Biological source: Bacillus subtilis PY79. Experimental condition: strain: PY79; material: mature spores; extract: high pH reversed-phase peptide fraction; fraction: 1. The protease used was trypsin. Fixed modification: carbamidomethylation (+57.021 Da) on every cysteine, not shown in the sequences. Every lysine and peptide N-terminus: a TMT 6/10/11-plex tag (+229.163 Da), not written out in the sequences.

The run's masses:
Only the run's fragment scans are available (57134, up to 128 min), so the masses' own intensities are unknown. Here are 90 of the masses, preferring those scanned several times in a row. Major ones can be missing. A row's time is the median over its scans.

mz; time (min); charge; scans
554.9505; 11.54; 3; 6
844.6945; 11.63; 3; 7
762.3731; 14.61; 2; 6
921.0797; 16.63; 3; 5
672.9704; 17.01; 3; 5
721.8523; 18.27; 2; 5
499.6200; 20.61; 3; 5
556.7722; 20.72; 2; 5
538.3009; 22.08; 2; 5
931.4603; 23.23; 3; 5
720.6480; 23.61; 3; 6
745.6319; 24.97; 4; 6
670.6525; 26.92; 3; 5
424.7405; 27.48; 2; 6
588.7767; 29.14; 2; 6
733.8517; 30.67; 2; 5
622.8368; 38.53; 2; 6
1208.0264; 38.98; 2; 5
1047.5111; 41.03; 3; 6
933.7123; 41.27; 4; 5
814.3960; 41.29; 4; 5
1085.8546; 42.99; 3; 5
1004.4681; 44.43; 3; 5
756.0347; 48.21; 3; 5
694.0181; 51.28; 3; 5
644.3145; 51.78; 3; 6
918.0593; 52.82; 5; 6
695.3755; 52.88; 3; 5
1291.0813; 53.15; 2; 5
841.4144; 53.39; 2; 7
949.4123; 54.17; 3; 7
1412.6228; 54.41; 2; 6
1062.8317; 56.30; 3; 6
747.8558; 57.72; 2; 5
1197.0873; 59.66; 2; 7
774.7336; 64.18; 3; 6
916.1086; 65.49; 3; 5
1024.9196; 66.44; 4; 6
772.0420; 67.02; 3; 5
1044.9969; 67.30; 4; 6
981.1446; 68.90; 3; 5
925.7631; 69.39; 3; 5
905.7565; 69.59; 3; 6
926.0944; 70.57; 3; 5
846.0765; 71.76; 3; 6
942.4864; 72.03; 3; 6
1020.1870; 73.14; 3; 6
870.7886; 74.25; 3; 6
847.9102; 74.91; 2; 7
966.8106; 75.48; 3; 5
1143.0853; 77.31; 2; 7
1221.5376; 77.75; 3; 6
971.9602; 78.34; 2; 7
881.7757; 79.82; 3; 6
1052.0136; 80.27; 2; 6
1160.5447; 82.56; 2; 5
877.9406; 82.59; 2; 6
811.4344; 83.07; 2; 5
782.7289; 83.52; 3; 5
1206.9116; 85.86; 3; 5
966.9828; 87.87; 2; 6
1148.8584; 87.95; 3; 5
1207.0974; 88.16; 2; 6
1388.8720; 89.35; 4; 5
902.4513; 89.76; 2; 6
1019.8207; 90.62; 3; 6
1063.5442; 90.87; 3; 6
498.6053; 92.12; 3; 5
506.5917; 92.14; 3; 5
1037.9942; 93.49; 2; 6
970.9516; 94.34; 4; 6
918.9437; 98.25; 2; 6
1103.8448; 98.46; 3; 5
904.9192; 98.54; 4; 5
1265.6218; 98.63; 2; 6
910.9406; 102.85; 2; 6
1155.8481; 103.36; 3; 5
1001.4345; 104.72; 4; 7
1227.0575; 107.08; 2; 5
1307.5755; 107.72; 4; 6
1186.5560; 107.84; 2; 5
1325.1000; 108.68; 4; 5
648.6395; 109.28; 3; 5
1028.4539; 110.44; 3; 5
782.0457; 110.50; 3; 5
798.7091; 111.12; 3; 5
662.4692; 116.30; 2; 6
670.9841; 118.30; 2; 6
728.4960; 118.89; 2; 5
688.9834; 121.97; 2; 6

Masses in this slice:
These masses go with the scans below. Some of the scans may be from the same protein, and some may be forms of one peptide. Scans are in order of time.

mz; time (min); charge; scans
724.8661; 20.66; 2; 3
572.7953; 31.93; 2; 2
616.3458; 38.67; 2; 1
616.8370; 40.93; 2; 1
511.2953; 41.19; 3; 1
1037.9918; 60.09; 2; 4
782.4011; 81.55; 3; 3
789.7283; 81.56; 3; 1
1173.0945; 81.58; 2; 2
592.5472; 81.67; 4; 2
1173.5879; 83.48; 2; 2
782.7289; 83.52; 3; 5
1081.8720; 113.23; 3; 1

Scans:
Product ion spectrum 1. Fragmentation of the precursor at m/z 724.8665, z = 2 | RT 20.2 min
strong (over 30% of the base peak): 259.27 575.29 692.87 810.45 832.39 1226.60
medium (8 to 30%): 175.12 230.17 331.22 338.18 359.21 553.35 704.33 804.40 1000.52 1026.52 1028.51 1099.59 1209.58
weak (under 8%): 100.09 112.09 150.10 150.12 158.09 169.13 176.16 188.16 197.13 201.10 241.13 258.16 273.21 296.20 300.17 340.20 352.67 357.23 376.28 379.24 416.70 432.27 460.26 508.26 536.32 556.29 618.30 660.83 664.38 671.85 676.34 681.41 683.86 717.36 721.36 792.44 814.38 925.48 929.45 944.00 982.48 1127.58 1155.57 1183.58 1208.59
Ion assignments:
y1 +R	175.12
b1 +E	359.21
b2 +T	460.26
b3 +D	575.29
b4 +E	704.33
b5 +Q	832.39
b6 +P	929.45
b7 +V	1028.51
b8 +V	1127.58
y1-17	158.09
y2-64	258.16
y3-64	357.23
y5-64	553.35
y6-64	681.41
y7-64	810.45
y8-64	925.48
y9-64	1026.52
b5-18	814.38
a1	331.22
a2	432.27
a4	676.34
a5	804.40
a7	1000.52
a8	1099.59
parent-64^2+	692.87
internal PVV	296.20
imm(R-17)	112.09
intact tag	230.17
Suggested sequence: ETDEQPVVM(ox)R
Est. probability: 0.99
Source protein: Glutamine--fructose-6-phosphate aminotransferase [isomerizing] (glmS, P0CI73)

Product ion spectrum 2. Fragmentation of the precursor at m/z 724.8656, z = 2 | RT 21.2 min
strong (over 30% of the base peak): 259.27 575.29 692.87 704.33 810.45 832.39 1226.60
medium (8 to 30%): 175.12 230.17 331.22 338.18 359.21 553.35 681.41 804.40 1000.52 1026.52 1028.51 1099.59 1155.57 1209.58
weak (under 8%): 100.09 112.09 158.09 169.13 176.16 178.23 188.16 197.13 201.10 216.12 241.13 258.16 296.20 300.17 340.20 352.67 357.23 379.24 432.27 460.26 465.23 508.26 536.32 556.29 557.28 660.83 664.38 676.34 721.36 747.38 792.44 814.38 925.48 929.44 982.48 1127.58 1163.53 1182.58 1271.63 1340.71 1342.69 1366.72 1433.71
The same precursor as scan 1. The peaks in common include that scan's b2, b3, b4, b5, b6, b7, b8 and y1.
Ion assignments:
y1 +R	175.12
b1 +E	359.21
b2 +T	460.26
b3 +D	575.29
b4 +E	704.33
b5 +Q	832.39
b6 +P	929.44
b7 +V	1028.51
b8 +V	1127.58
y1-17	158.09
y2-64	258.16
y3-64	357.23
y5-64	553.35
y6-64	681.41
y7-64	810.45
y8-64	925.48
y9-64	1026.52
b3-18	557.28
b5-18	814.38
a1	331.22
a2	432.27
a4	676.34
a5	804.40
a7	1000.52
a8	1099.59
parent-64^2+	692.87
internal PVV	296.20
imm(R-17)	112.09
intact tag	230.17
Suggested sequence: ETDEQPVVM(ox)R
Est. probability: 0.99
Source protein: Glutamine--fructose-6-phosphate aminotransferase [isomerizing] (glmS, P0CI73)

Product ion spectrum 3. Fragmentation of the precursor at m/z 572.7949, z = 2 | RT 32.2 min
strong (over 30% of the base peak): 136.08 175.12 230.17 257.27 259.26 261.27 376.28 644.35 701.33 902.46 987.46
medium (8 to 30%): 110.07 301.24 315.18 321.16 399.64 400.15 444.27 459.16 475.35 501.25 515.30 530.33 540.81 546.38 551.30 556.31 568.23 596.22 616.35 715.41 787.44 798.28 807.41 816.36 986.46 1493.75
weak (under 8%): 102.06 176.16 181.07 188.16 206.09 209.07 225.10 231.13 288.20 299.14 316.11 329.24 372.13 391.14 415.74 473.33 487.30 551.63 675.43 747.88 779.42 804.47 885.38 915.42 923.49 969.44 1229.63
Ion assignments:
y1 +R	175.12
y3 +YY	501.25
y5 +AE	701.33
y6 +D	816.36
b1 +V	329.24
b2 +D	444.27
b3 +A	515.30
b4 +E	644.35
b5 +Y	807.41
y2-17	321.16
a1	301.24
a4	616.35
a5	779.42
internal DAE	316.11
imm(E)	102.06
imm(Y)	136.08
intact tag	230.17
Suggested sequence: VDAEYYR
Est. probability: 0.99
Source protein: Protein CotJB (cotJB, Q45537)

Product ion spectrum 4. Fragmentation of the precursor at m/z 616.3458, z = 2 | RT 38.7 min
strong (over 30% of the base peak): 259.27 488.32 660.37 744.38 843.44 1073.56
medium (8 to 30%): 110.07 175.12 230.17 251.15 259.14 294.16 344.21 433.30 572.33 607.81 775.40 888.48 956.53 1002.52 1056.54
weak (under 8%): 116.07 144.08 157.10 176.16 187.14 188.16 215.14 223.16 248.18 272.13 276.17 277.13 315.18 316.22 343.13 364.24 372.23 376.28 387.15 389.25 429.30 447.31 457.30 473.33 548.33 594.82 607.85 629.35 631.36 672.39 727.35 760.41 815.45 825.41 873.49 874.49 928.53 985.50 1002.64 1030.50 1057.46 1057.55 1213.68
Ion assignments:
y1 +R	175.12
y2 +T	276.17
y3 +I	389.25
y4 +V	488.32
y6 +GD	660.37
y7 +D	775.40
y8 +L	888.48
b1 +N	344.21
b2 +L	457.30
b3 +D	572.33
b4 +G	629.35
b5 +D	744.38
b6 +V	843.44
b7 +I	956.53
y2-17	259.14
y3-17	372.23
b5-17	727.35
a1	316.22
a2	429.30
a6	815.45
a7	928.53
internal IT-28	187.14
internal IT	215.14
internal GDV	272.13
internal DGDV	387.15
intact tag	230.17
Suggested sequence: NLDGDVITR
Est. probability: 0.99
Source protein: Glutamine--fructose-6-phosphate aminotransferase [isomerizing] (glmS, P0CI73)

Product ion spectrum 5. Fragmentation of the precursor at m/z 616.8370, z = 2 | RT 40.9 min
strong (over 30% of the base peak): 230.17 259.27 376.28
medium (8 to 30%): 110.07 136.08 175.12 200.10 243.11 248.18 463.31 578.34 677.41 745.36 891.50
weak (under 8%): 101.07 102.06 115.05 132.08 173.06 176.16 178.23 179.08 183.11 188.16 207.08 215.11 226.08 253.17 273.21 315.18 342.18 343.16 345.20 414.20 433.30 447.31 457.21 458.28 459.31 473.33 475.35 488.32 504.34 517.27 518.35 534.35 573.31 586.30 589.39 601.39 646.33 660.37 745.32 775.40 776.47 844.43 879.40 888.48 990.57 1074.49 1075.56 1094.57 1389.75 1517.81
Against scan 4, the neutral mass is about 0.98 Da heavier. The peaks in common include that scan's y1, y4, y6, y7 and y8. Moved by the same mass: scan 4's b1 to 345.20, b2 to 458.28, b3 to 573.31, b5 to 745.36, b6 to 844.43.
Ion assignments:
y1 +R	175.12
y4 +VIT	488.32
y6 +GD	660.37
y7 +D	775.40
y8 +L	888.48
b1 +N(deam)	345.20
b2 +L	458.28
b3 +D	573.31
b5 +GD	745.36
b6 +V	844.43
intact tag	230.17
Suggested sequence: N(deam)LDGDVITR
Est. probability: 0.85
Source protein: Glutamine--fructose-6-phosphate aminotransferase [isomerizing] (glmS, P0CI73)

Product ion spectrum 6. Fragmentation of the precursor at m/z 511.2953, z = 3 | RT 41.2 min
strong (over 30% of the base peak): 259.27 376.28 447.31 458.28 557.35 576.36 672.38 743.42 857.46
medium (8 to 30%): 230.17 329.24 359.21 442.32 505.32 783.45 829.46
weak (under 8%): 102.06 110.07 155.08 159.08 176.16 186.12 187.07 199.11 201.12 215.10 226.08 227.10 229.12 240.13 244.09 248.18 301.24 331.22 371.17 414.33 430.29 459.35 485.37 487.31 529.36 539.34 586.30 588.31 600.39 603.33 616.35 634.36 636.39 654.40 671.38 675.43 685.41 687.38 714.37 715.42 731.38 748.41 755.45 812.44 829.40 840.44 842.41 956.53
Ion assignments:
y1 +K	376.28
y2 +A	447.31
y3 +E	576.36
y4 +V	675.43
b1 +E	359.21
b2 +V	458.28
b3 +V	557.35
b4 +D	672.38
b5 +A	743.42
b6 +N	857.46
b7 +V	956.53
b3-18	539.34
b6-17	840.44
a1	331.22
a2	430.29
a3	529.36
a5	715.42
a6	829.46
internal DA-28	159.08
internal DA	187.07
internal VE-28	201.12
internal VD	215.10
internal VE	229.12
imm(E)	102.06
intact tag	230.17
Suggested sequence: EVVDANVEAK
Est. probability: 0.99
Source protein: Glutamine--fructose-6-phosphate aminotransferase [isomerizing] (glmS, P0CI73)
Likely also present: VIDPENEEK, charge 3, m/z 510.95; its peaks: b2 442.32, y2 505.32, y3 634.36, b4 654.40, y4 748.41, b5 783.45

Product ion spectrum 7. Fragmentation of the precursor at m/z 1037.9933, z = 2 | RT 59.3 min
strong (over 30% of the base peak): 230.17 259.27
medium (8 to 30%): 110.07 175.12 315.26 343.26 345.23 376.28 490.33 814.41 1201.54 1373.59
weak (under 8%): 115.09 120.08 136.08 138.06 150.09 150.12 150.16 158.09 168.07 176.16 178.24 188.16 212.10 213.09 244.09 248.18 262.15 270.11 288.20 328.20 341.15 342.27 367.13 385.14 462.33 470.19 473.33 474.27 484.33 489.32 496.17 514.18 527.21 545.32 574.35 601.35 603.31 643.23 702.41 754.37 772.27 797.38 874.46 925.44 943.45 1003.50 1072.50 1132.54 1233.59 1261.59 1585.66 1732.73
Ion assignments:
y1 +R	175.12
y2 +L	288.20
y3 +G	345.23
y4 +E	474.27
y5 +E	603.31
y7 +PN	814.41
y8 +E	943.45
y9 +E	1072.50
y10 +E	1201.54
y12 +GD	1373.59
y14 +PN(deam)	1585.66
y15 +F	1732.73
b1 +I	343.26
b2 +F	490.33
b4 +PN(deam)	702.41
b6 +GD	874.46
b7 +E	1003.50
b8 +E	1132.54
b9 +E	1261.59
y1-17	158.09
y3-17	328.20
y7-17	797.38
y8-18	925.44
a1	315.26
a2	462.33
a9	1233.59
internal PN	212.10
internal PN(deam)	213.09
internal NE	244.09
internal PN(deam)G	270.11
internal EPN	341.15
internal PN(deam)GD	385.14
internal EEPN	470.19
internal PN(deam)GDE	514.18
internal PNEEG	527.21
internal PN(deam)GDEE	643.23
imm(F)	120.08
intact tag	230.17
Suggested sequence: IFPN(deam)GDEEEPNEEGLR
Est. probability: 0.98
Source protein: Aryl-phospho-beta-D-glucosidase BglH (bglH, P40740)

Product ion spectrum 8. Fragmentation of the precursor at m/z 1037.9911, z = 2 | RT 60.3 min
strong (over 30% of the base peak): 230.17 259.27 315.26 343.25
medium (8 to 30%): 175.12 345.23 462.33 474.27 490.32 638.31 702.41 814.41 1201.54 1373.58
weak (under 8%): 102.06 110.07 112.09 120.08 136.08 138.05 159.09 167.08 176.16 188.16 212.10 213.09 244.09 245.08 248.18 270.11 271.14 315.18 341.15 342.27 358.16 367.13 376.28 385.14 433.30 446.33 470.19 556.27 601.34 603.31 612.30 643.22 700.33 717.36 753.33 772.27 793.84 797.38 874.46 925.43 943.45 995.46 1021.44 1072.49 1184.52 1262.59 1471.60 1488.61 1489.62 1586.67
Same precursor as scan 7. Shared peaks include scan 7's y3, y4, y5, y7, y8, y9, y10 and y12.
Ion assignments:
y1 +R	175.12
y3 +GL	345.23
y4 +E	474.27
y5 +E	603.31
y6 +N	717.36
y7 +P	814.41
y8 +E	943.45
y9 +E	1072.49
y10 +E	1201.54
y12 +GD	1373.58
y13 +N(deam)	1488.61
b1 +I	343.25
b2 +F	490.32
b4 +PN(deam)	702.41
b6 +GD	874.46
y6-17	700.33
y7-17	797.38
y8-18	925.43
y13-17	1471.60
a1	315.26
a2	462.33
internal PN	212.10
internal PN(deam)	213.09
internal NE	244.09
internal DE	245.08
internal PN(deam)G	270.11
internal EPN	341.15
internal PN(deam)GD	385.14
internal EEPN	470.19
internal PN(deam)GDEE	643.22
imm(E)	102.06
imm(R-17)	112.09
imm(F)	120.08
intact tag	230.17
y13 iso1	1489.62
Suggested sequence: IFPN(deam)GDEEEPNEEGLR
Est. probability: 0.99
Source protein: Aryl-phospho-beta-D-glucosidase BglH (bglH, P40740)

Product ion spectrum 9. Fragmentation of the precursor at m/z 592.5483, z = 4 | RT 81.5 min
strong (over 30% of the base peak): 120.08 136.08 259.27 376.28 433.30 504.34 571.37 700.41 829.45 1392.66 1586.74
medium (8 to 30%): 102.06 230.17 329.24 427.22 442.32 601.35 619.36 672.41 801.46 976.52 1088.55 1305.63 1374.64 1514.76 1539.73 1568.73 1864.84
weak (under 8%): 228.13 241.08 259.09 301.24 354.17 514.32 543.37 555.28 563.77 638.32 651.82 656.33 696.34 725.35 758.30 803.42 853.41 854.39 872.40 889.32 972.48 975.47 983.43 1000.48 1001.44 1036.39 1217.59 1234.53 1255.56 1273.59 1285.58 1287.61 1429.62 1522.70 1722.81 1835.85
Ion assignments: -
Suggested sequence: unassigned

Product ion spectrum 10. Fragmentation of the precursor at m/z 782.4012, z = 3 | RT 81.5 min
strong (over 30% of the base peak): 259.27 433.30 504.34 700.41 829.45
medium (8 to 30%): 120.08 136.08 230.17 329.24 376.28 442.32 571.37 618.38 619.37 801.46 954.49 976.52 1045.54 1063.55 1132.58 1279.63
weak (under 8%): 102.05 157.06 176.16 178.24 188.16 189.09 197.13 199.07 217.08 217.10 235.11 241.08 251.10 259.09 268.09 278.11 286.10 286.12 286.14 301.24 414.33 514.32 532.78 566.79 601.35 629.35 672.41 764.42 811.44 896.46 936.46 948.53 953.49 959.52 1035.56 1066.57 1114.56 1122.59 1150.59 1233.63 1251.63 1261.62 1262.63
Ion assignments:
y1 +K	376.28
y2 +G	433.30
y3 +A	504.34
y4 +N	618.38
y7 +GDY	953.49
y8 +L	1066.57
b1 +V	329.24
b2 +L	442.32
b3 +E	571.37
b4 +E	700.41
b5 +E	829.45
b6 +F	976.52
b7 +S	1063.55
b8 +S	1150.59
b9 +E	1279.63
y4-17	601.35
y5-17	764.42
y7-17	936.46
b5-18	811.44
b7-18	1045.54
b8-18	1132.58
b9-18	1261.62
a1	301.24
a2	414.33
a4	672.41
a5	801.46
a6	948.53
a7	1035.56
a8	1122.59
a9	1251.63
internal SE-28	189.09
internal SE-18	199.07
internal SE	217.08
internal FS-18	217.10
internal FS	235.11
internal EE-18	241.08
internal EE	259.09
internal YN	278.11
internal LGD	286.14
imm(E)	102.05
imm(F)	120.08
imm(Y)	136.08
intact tag	230.17
b9-18 iso1	1262.63
Suggested sequence: VLEEEFSSELGDYNAGK
Est. probability: 0.99
Source protein: Uncharacterized protein YkzE (ykzE, O31659)

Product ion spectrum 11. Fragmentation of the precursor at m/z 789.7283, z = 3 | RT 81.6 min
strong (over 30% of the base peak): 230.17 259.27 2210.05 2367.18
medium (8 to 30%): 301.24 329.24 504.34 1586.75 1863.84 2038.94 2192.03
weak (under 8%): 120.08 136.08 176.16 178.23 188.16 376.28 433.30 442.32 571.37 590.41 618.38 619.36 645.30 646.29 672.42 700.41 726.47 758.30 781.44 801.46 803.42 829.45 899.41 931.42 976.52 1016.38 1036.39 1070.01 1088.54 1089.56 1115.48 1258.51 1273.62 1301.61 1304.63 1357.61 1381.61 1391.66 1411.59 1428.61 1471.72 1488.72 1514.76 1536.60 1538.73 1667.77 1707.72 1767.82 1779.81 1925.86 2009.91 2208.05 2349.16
Ion assignments: -
Suggested sequence: unknown

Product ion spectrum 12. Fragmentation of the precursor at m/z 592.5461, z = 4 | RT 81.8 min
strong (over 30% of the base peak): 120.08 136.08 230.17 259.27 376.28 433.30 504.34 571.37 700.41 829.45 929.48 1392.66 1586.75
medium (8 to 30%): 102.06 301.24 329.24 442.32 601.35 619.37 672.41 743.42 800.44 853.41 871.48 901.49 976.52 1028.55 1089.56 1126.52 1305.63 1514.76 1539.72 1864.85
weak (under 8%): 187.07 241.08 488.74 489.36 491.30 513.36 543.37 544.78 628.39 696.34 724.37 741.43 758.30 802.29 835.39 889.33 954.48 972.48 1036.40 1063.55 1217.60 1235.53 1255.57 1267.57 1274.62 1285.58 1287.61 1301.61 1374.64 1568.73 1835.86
Against scan 10, the neutral mass is about 21.97 Da heavier. Shared peaks include that scan's b3, b4, b5, b6, b7, y1, y2 and y3.
Ion assignments:
y1 +K	376.28
y2 +G	433.30
y3 +A	504.34
y8^2+	544.78
y9 +E	1217.60
y11^2+ +SS	696.34
b1 +V	329.24
b2 +L	442.32
b3 +E	571.37
b4 +E	700.41
b5 +E	829.45
b6 +F	976.52
b7 +S	1063.55
b12	1586.75
y4-17	601.35
y10-17	1287.61
y11-17	1374.64
b12-18	1568.73
a1	301.24
a3	543.37
a4	672.41
imm(E)	102.06
imm(F)	120.08
imm(Y)	136.08
intact tag	230.17
Suggested sequence: VLEEEFSSELGDYNAGK, carrying a sodium ion in place of a proton (+21.982 Da) at an undetermined site
Est. probability: 0.90
Source protein: Uncharacterized protein YkzE (ykzE, O31659)

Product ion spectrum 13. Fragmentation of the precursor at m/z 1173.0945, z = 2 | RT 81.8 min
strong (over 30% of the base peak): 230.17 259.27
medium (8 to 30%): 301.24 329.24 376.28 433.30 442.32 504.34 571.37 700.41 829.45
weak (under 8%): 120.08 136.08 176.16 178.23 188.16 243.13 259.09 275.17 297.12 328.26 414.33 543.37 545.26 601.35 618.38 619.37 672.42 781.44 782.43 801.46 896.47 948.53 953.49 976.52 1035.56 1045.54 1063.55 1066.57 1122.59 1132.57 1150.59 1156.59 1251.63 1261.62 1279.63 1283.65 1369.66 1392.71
Same neutral mass as scan 10, at another charge and at about the same time. Recurring here: scan 10's b8, b9, y1, y2, y3, y4, y7 and y8.
Ion assignments:
y1 +K	376.28
y2 +G	433.30
y3 +A	504.34
y4 +N	618.38
y5 +Y	781.44
y6 +D	896.47
y7 +G	953.49
y8 +L	1066.57
b1 +V	329.24
b2 +L	442.32
b3 +E	571.37
b4 +E	700.41
b5 +E	829.45
b6 +F	976.52
b7 +S	1063.55
b8 +S	1150.59
b9 +E	1279.63
b10 +L	1392.71
y4-17	601.35
b7-18	1045.54
b8-18	1132.57
b9-18	1261.62
a1	301.24
a2	414.33
a3	543.37
a4	672.42
a5	801.46
a6	948.53
a7	1035.56
a8	1122.59
a9	1251.63
internal LE	243.13
internal EE	259.09
imm(F)	120.08
imm(Y)	136.08
intact tag	230.17
Suggested sequence: VLEEEFSSELGDYNAGK
Est. probability: 0.99
Source protein: Uncharacterized protein YkzE (ykzE, O31659)

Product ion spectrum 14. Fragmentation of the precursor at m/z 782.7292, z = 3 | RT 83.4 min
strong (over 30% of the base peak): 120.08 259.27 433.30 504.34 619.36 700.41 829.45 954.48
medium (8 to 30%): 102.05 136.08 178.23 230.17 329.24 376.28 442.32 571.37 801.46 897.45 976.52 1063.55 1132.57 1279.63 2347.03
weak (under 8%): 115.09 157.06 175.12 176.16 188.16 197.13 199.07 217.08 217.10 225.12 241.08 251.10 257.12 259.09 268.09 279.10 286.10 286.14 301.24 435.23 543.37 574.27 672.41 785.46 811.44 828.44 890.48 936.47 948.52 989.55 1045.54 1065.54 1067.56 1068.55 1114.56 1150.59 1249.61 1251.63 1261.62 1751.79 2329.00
Relative to scan 10, the neutral mass is about 0.98 Da heavier. Recurring here: scan 10's b5, b6, b7, b8, b9, y1, y2 and y3. Moved by the same mass: scan 10's y4 to 619.36, y7 to 954.48, y8 to 1067.56.
Ion assignments:
y1 +K	376.28
y2 +G	433.30
y3 +A	504.34
y4 +N(deam)	619.36
y6 +DY	897.45
y7 +G	954.48
y8 +L	1067.56
b1 +V	329.24
b2 +L	442.32
b3 +E	571.37
b4 +E	700.41
b5 +E	829.45
b6 +F	976.52
b7 +S	1063.55
b8 +S	1150.59
b9 +E	1279.63
y7-18	936.47
b5-18	811.44
b7-18	1045.54
b8-18	1132.57
b9-18	1261.62
a1	301.24
a3	543.37
a4	672.41
a5	801.46
a6	948.52
a9	1251.63
internal SE-18	199.07
internal SE	217.08
internal EE-18	241.08
internal DY-28	251.10
internal EE	259.09
internal DY	279.10
internal LGD	286.14
imm(E)	102.05
imm(F)	120.08
imm(Y)	136.08
intact tag	230.17
Suggested sequence: VLEEEFSSELGDYN(deam)AGK
Est. probability: 0.99
Source protein: Uncharacterized protein YkzE (ykzE, O31659)

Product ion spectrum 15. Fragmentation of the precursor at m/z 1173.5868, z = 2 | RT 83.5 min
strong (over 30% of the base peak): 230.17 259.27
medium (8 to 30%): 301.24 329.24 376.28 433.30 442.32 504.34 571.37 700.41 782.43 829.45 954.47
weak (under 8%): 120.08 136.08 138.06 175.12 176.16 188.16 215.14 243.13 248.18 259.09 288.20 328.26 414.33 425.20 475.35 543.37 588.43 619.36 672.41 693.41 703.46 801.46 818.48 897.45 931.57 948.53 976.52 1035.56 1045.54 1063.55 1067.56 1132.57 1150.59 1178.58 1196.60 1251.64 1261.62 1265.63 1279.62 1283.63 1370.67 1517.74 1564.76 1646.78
Same neutral mass as scan 14, in a different charge state and at about the same time. The peaks in common include scan 14's b9, y1, y2, y3, y4, y6, y7 and y8.
Ion assignments:
y1 +K	376.28
y2 +G	433.30
y3 +A	504.34
y4 +N(deam)	619.36
y5 +Y	782.43
y6 +D	897.45
y7 +G	954.47
y8 +L	1067.56
y9 +E	1196.60
y10 +S	1283.63
y11 +S	1370.67
y12 +F	1517.74
y13 +E	1646.78
b1 +V	329.24
b2 +L	442.32
b3 +E	571.37
b4 +E	700.41
b5 +E	829.45
b6 +F	976.52
b7 +S	1063.55
b8 +S	1150.59
b9 +E	1279.62
b12 +LGD	1564.76
y9-18	1178.58
y10-18	1265.63
b7-18	1045.54
b8-18	1132.57
b9-18	1261.62
a1	301.24
a2	414.33
a3	543.37
a4	672.41
a5	801.46
a6	948.53
a7	1035.56
a9	1251.64
internal LE-28	215.14
internal LE	243.13
internal EE	259.09
imm(F)	120.08
imm(Y)	136.08
intact tag	230.17
Suggested sequence: VLEEEFSSELGDYN(deam)AGK
Est. probability: 0.99
Source protein: Uncharacterized protein YkzE (ykzE, O31659)

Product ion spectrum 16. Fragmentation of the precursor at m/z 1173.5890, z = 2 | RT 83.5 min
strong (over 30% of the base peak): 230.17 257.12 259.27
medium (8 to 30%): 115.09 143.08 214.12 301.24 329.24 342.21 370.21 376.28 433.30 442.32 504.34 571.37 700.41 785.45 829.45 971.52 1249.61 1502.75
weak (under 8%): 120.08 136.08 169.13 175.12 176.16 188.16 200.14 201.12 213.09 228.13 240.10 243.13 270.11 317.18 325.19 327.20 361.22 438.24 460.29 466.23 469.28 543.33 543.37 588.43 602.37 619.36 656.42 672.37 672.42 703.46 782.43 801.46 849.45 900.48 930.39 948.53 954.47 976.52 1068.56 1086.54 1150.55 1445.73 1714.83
Same neutral mass as scan 14, at another charge and at about the same time. The peaks in common include that scan's b4, b5, b6, y1, y2, y3, y4 and y7.
Ion assignments:
y1 +K	376.28
y2 +G	433.30
y3 +A	504.34
y4 +N(deam)	619.36
y5 +Y	782.43
y7 +GD	954.47
b1 +V	329.24
b2 +L	442.32
b3 +E	571.37
b4 +E	700.41
b5 +E	829.45
b6 +F	976.52
a1	301.24
a3	543.37
a4	672.42
a5	801.46
a6	948.53
imm(F)	120.08
imm(Y)	136.08
intact tag	230.17
Suggested sequence: VLEEEFSSELGDYN(deam)AGK
Est. probability: 0.99
Source protein: Uncharacterized protein YkzE (ykzE, O31659)

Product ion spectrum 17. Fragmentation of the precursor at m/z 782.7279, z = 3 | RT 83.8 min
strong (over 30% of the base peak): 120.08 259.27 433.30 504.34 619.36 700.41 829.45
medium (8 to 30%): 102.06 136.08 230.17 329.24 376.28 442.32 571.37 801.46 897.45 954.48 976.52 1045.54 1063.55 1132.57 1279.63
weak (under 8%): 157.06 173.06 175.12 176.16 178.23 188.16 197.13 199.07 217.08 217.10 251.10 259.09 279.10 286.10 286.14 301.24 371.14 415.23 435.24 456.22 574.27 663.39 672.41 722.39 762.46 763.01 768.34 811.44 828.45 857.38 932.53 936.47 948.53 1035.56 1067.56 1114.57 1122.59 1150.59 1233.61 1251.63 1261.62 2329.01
The same neutral mass as scan 16, at another charge and at about the same time. Recurring here: scan 16's b4, b5, b6, y1, y2, y3, y4 and y7.
Ion assignments:
y1 +K	376.28
y2 +G	433.30
y3 +A	504.34
y4 +N(deam)	619.36
y6 +DY	897.45
y7 +G	954.48
y8 +L	1067.56
b1 +V	329.24
b2 +L	442.32
b3 +E	571.37
b4 +E	700.41
b5 +E	829.45
b6 +F	976.52
b7 +S	1063.55
b8 +S	1150.59
b9 +E	1279.63
y7-18	936.47
b5-18	811.44
b7-18	1045.54
b8-18	1132.57
b9-18	1261.62
a1	301.24
a4	672.41
a5	801.46
a6	948.53
a7	1035.56
a8	1122.59
a9	1251.63
internal GD	173.06
internal SE-18	199.07
internal SE	217.08
internal DY-28	251.10
internal EE	259.09
internal DY	279.10
internal LGD	286.14
imm(E)	102.06
imm(F)	120.08
imm(Y)	136.08
intact tag	230.17
Suggested sequence: VLEEEFSSELGDYN(deam)AGK
Est. probability: 0.99
Source protein: Uncharacterized protein YkzE (ykzE, O31659)

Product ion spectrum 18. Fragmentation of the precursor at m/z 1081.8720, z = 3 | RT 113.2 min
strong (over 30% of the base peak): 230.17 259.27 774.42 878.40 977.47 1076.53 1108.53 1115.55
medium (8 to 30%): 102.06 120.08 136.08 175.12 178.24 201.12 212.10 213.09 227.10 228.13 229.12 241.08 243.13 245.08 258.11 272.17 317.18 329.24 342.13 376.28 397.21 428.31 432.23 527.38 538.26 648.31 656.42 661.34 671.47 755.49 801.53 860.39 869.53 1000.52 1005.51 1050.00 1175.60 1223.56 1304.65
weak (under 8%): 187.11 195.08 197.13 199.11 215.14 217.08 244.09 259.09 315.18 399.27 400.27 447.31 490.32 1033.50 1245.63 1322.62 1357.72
Ion assignments:
y1 +R	175.12
y10	1108.53
y11 +N(deam)	1223.56
y12 +V	1322.62
b2 +SD	432.23
b4 +TD	648.31
b6 +TE	878.40
b7 +V	977.47
b8 +V	1076.53
b9 +V	1175.60
y9-18	1033.50
b6-18	860.39
internal GGL	228.13
imm(E)	102.06
imm(F)	120.08
intact tag	230.17
Suggested sequence: SDTDTEVVVQVIEQFVN(deam)GGLETEEAFR selected as M+2
Est. probability: 0.90
Source protein: Glutamine--fructose-6-phosphate aminotransferase [isomerizing] (glmS, P0CI73)

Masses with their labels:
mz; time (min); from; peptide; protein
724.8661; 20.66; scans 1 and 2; ETDEQPVVM(ox)R; glmS
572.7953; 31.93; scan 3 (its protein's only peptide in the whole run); VDAEYYR; cotJB (rests on one peptide)
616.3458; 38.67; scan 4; NLDGDVITR; glmS
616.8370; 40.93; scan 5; N(deam)LDGDVITR; glmS
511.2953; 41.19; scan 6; EVVDANVEAK; glmS
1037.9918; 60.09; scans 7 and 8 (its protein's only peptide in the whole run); IFPN(deam)GDEEEPNEEGLR; bglH (rests on one peptide)
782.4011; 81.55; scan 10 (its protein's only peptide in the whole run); VLEEEFSSELGDYNAGK; ykzE (rests on one peptide)
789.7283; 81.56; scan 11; not assigned; -
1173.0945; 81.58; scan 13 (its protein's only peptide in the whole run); VLEEEFSSELGDYNAGK; ykzE (rests on one peptide)
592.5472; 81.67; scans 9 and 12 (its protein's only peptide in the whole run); VLEEEFSSELGDYNAGK and a sodium ion in place of a proton (+21.982 Da), position not fixed by the fragments; ykzE (rests on one peptide)
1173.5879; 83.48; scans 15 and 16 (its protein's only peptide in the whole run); VLEEEFSSELGDYN(deam)AGK; ykzE (rests on one peptide)
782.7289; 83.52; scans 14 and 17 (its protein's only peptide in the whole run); VLEEEFSSELGDYN(deam)AGK; ykzE (rests on one peptide)
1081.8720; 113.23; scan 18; SDTDTEVVVQVIEQFVN(deam)GGLETEEAFR selected as M+2; glmS

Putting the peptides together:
- Scans 1, 2, 4, 5, 6 and 18: 4 peptides of Glutamine--fructose-6-phosphate aminotransferase [isomerizing] (glmS, P0CI73). These scans cover residues 56-65, 120-146, 223-231 and 255-264 of its 600 residues.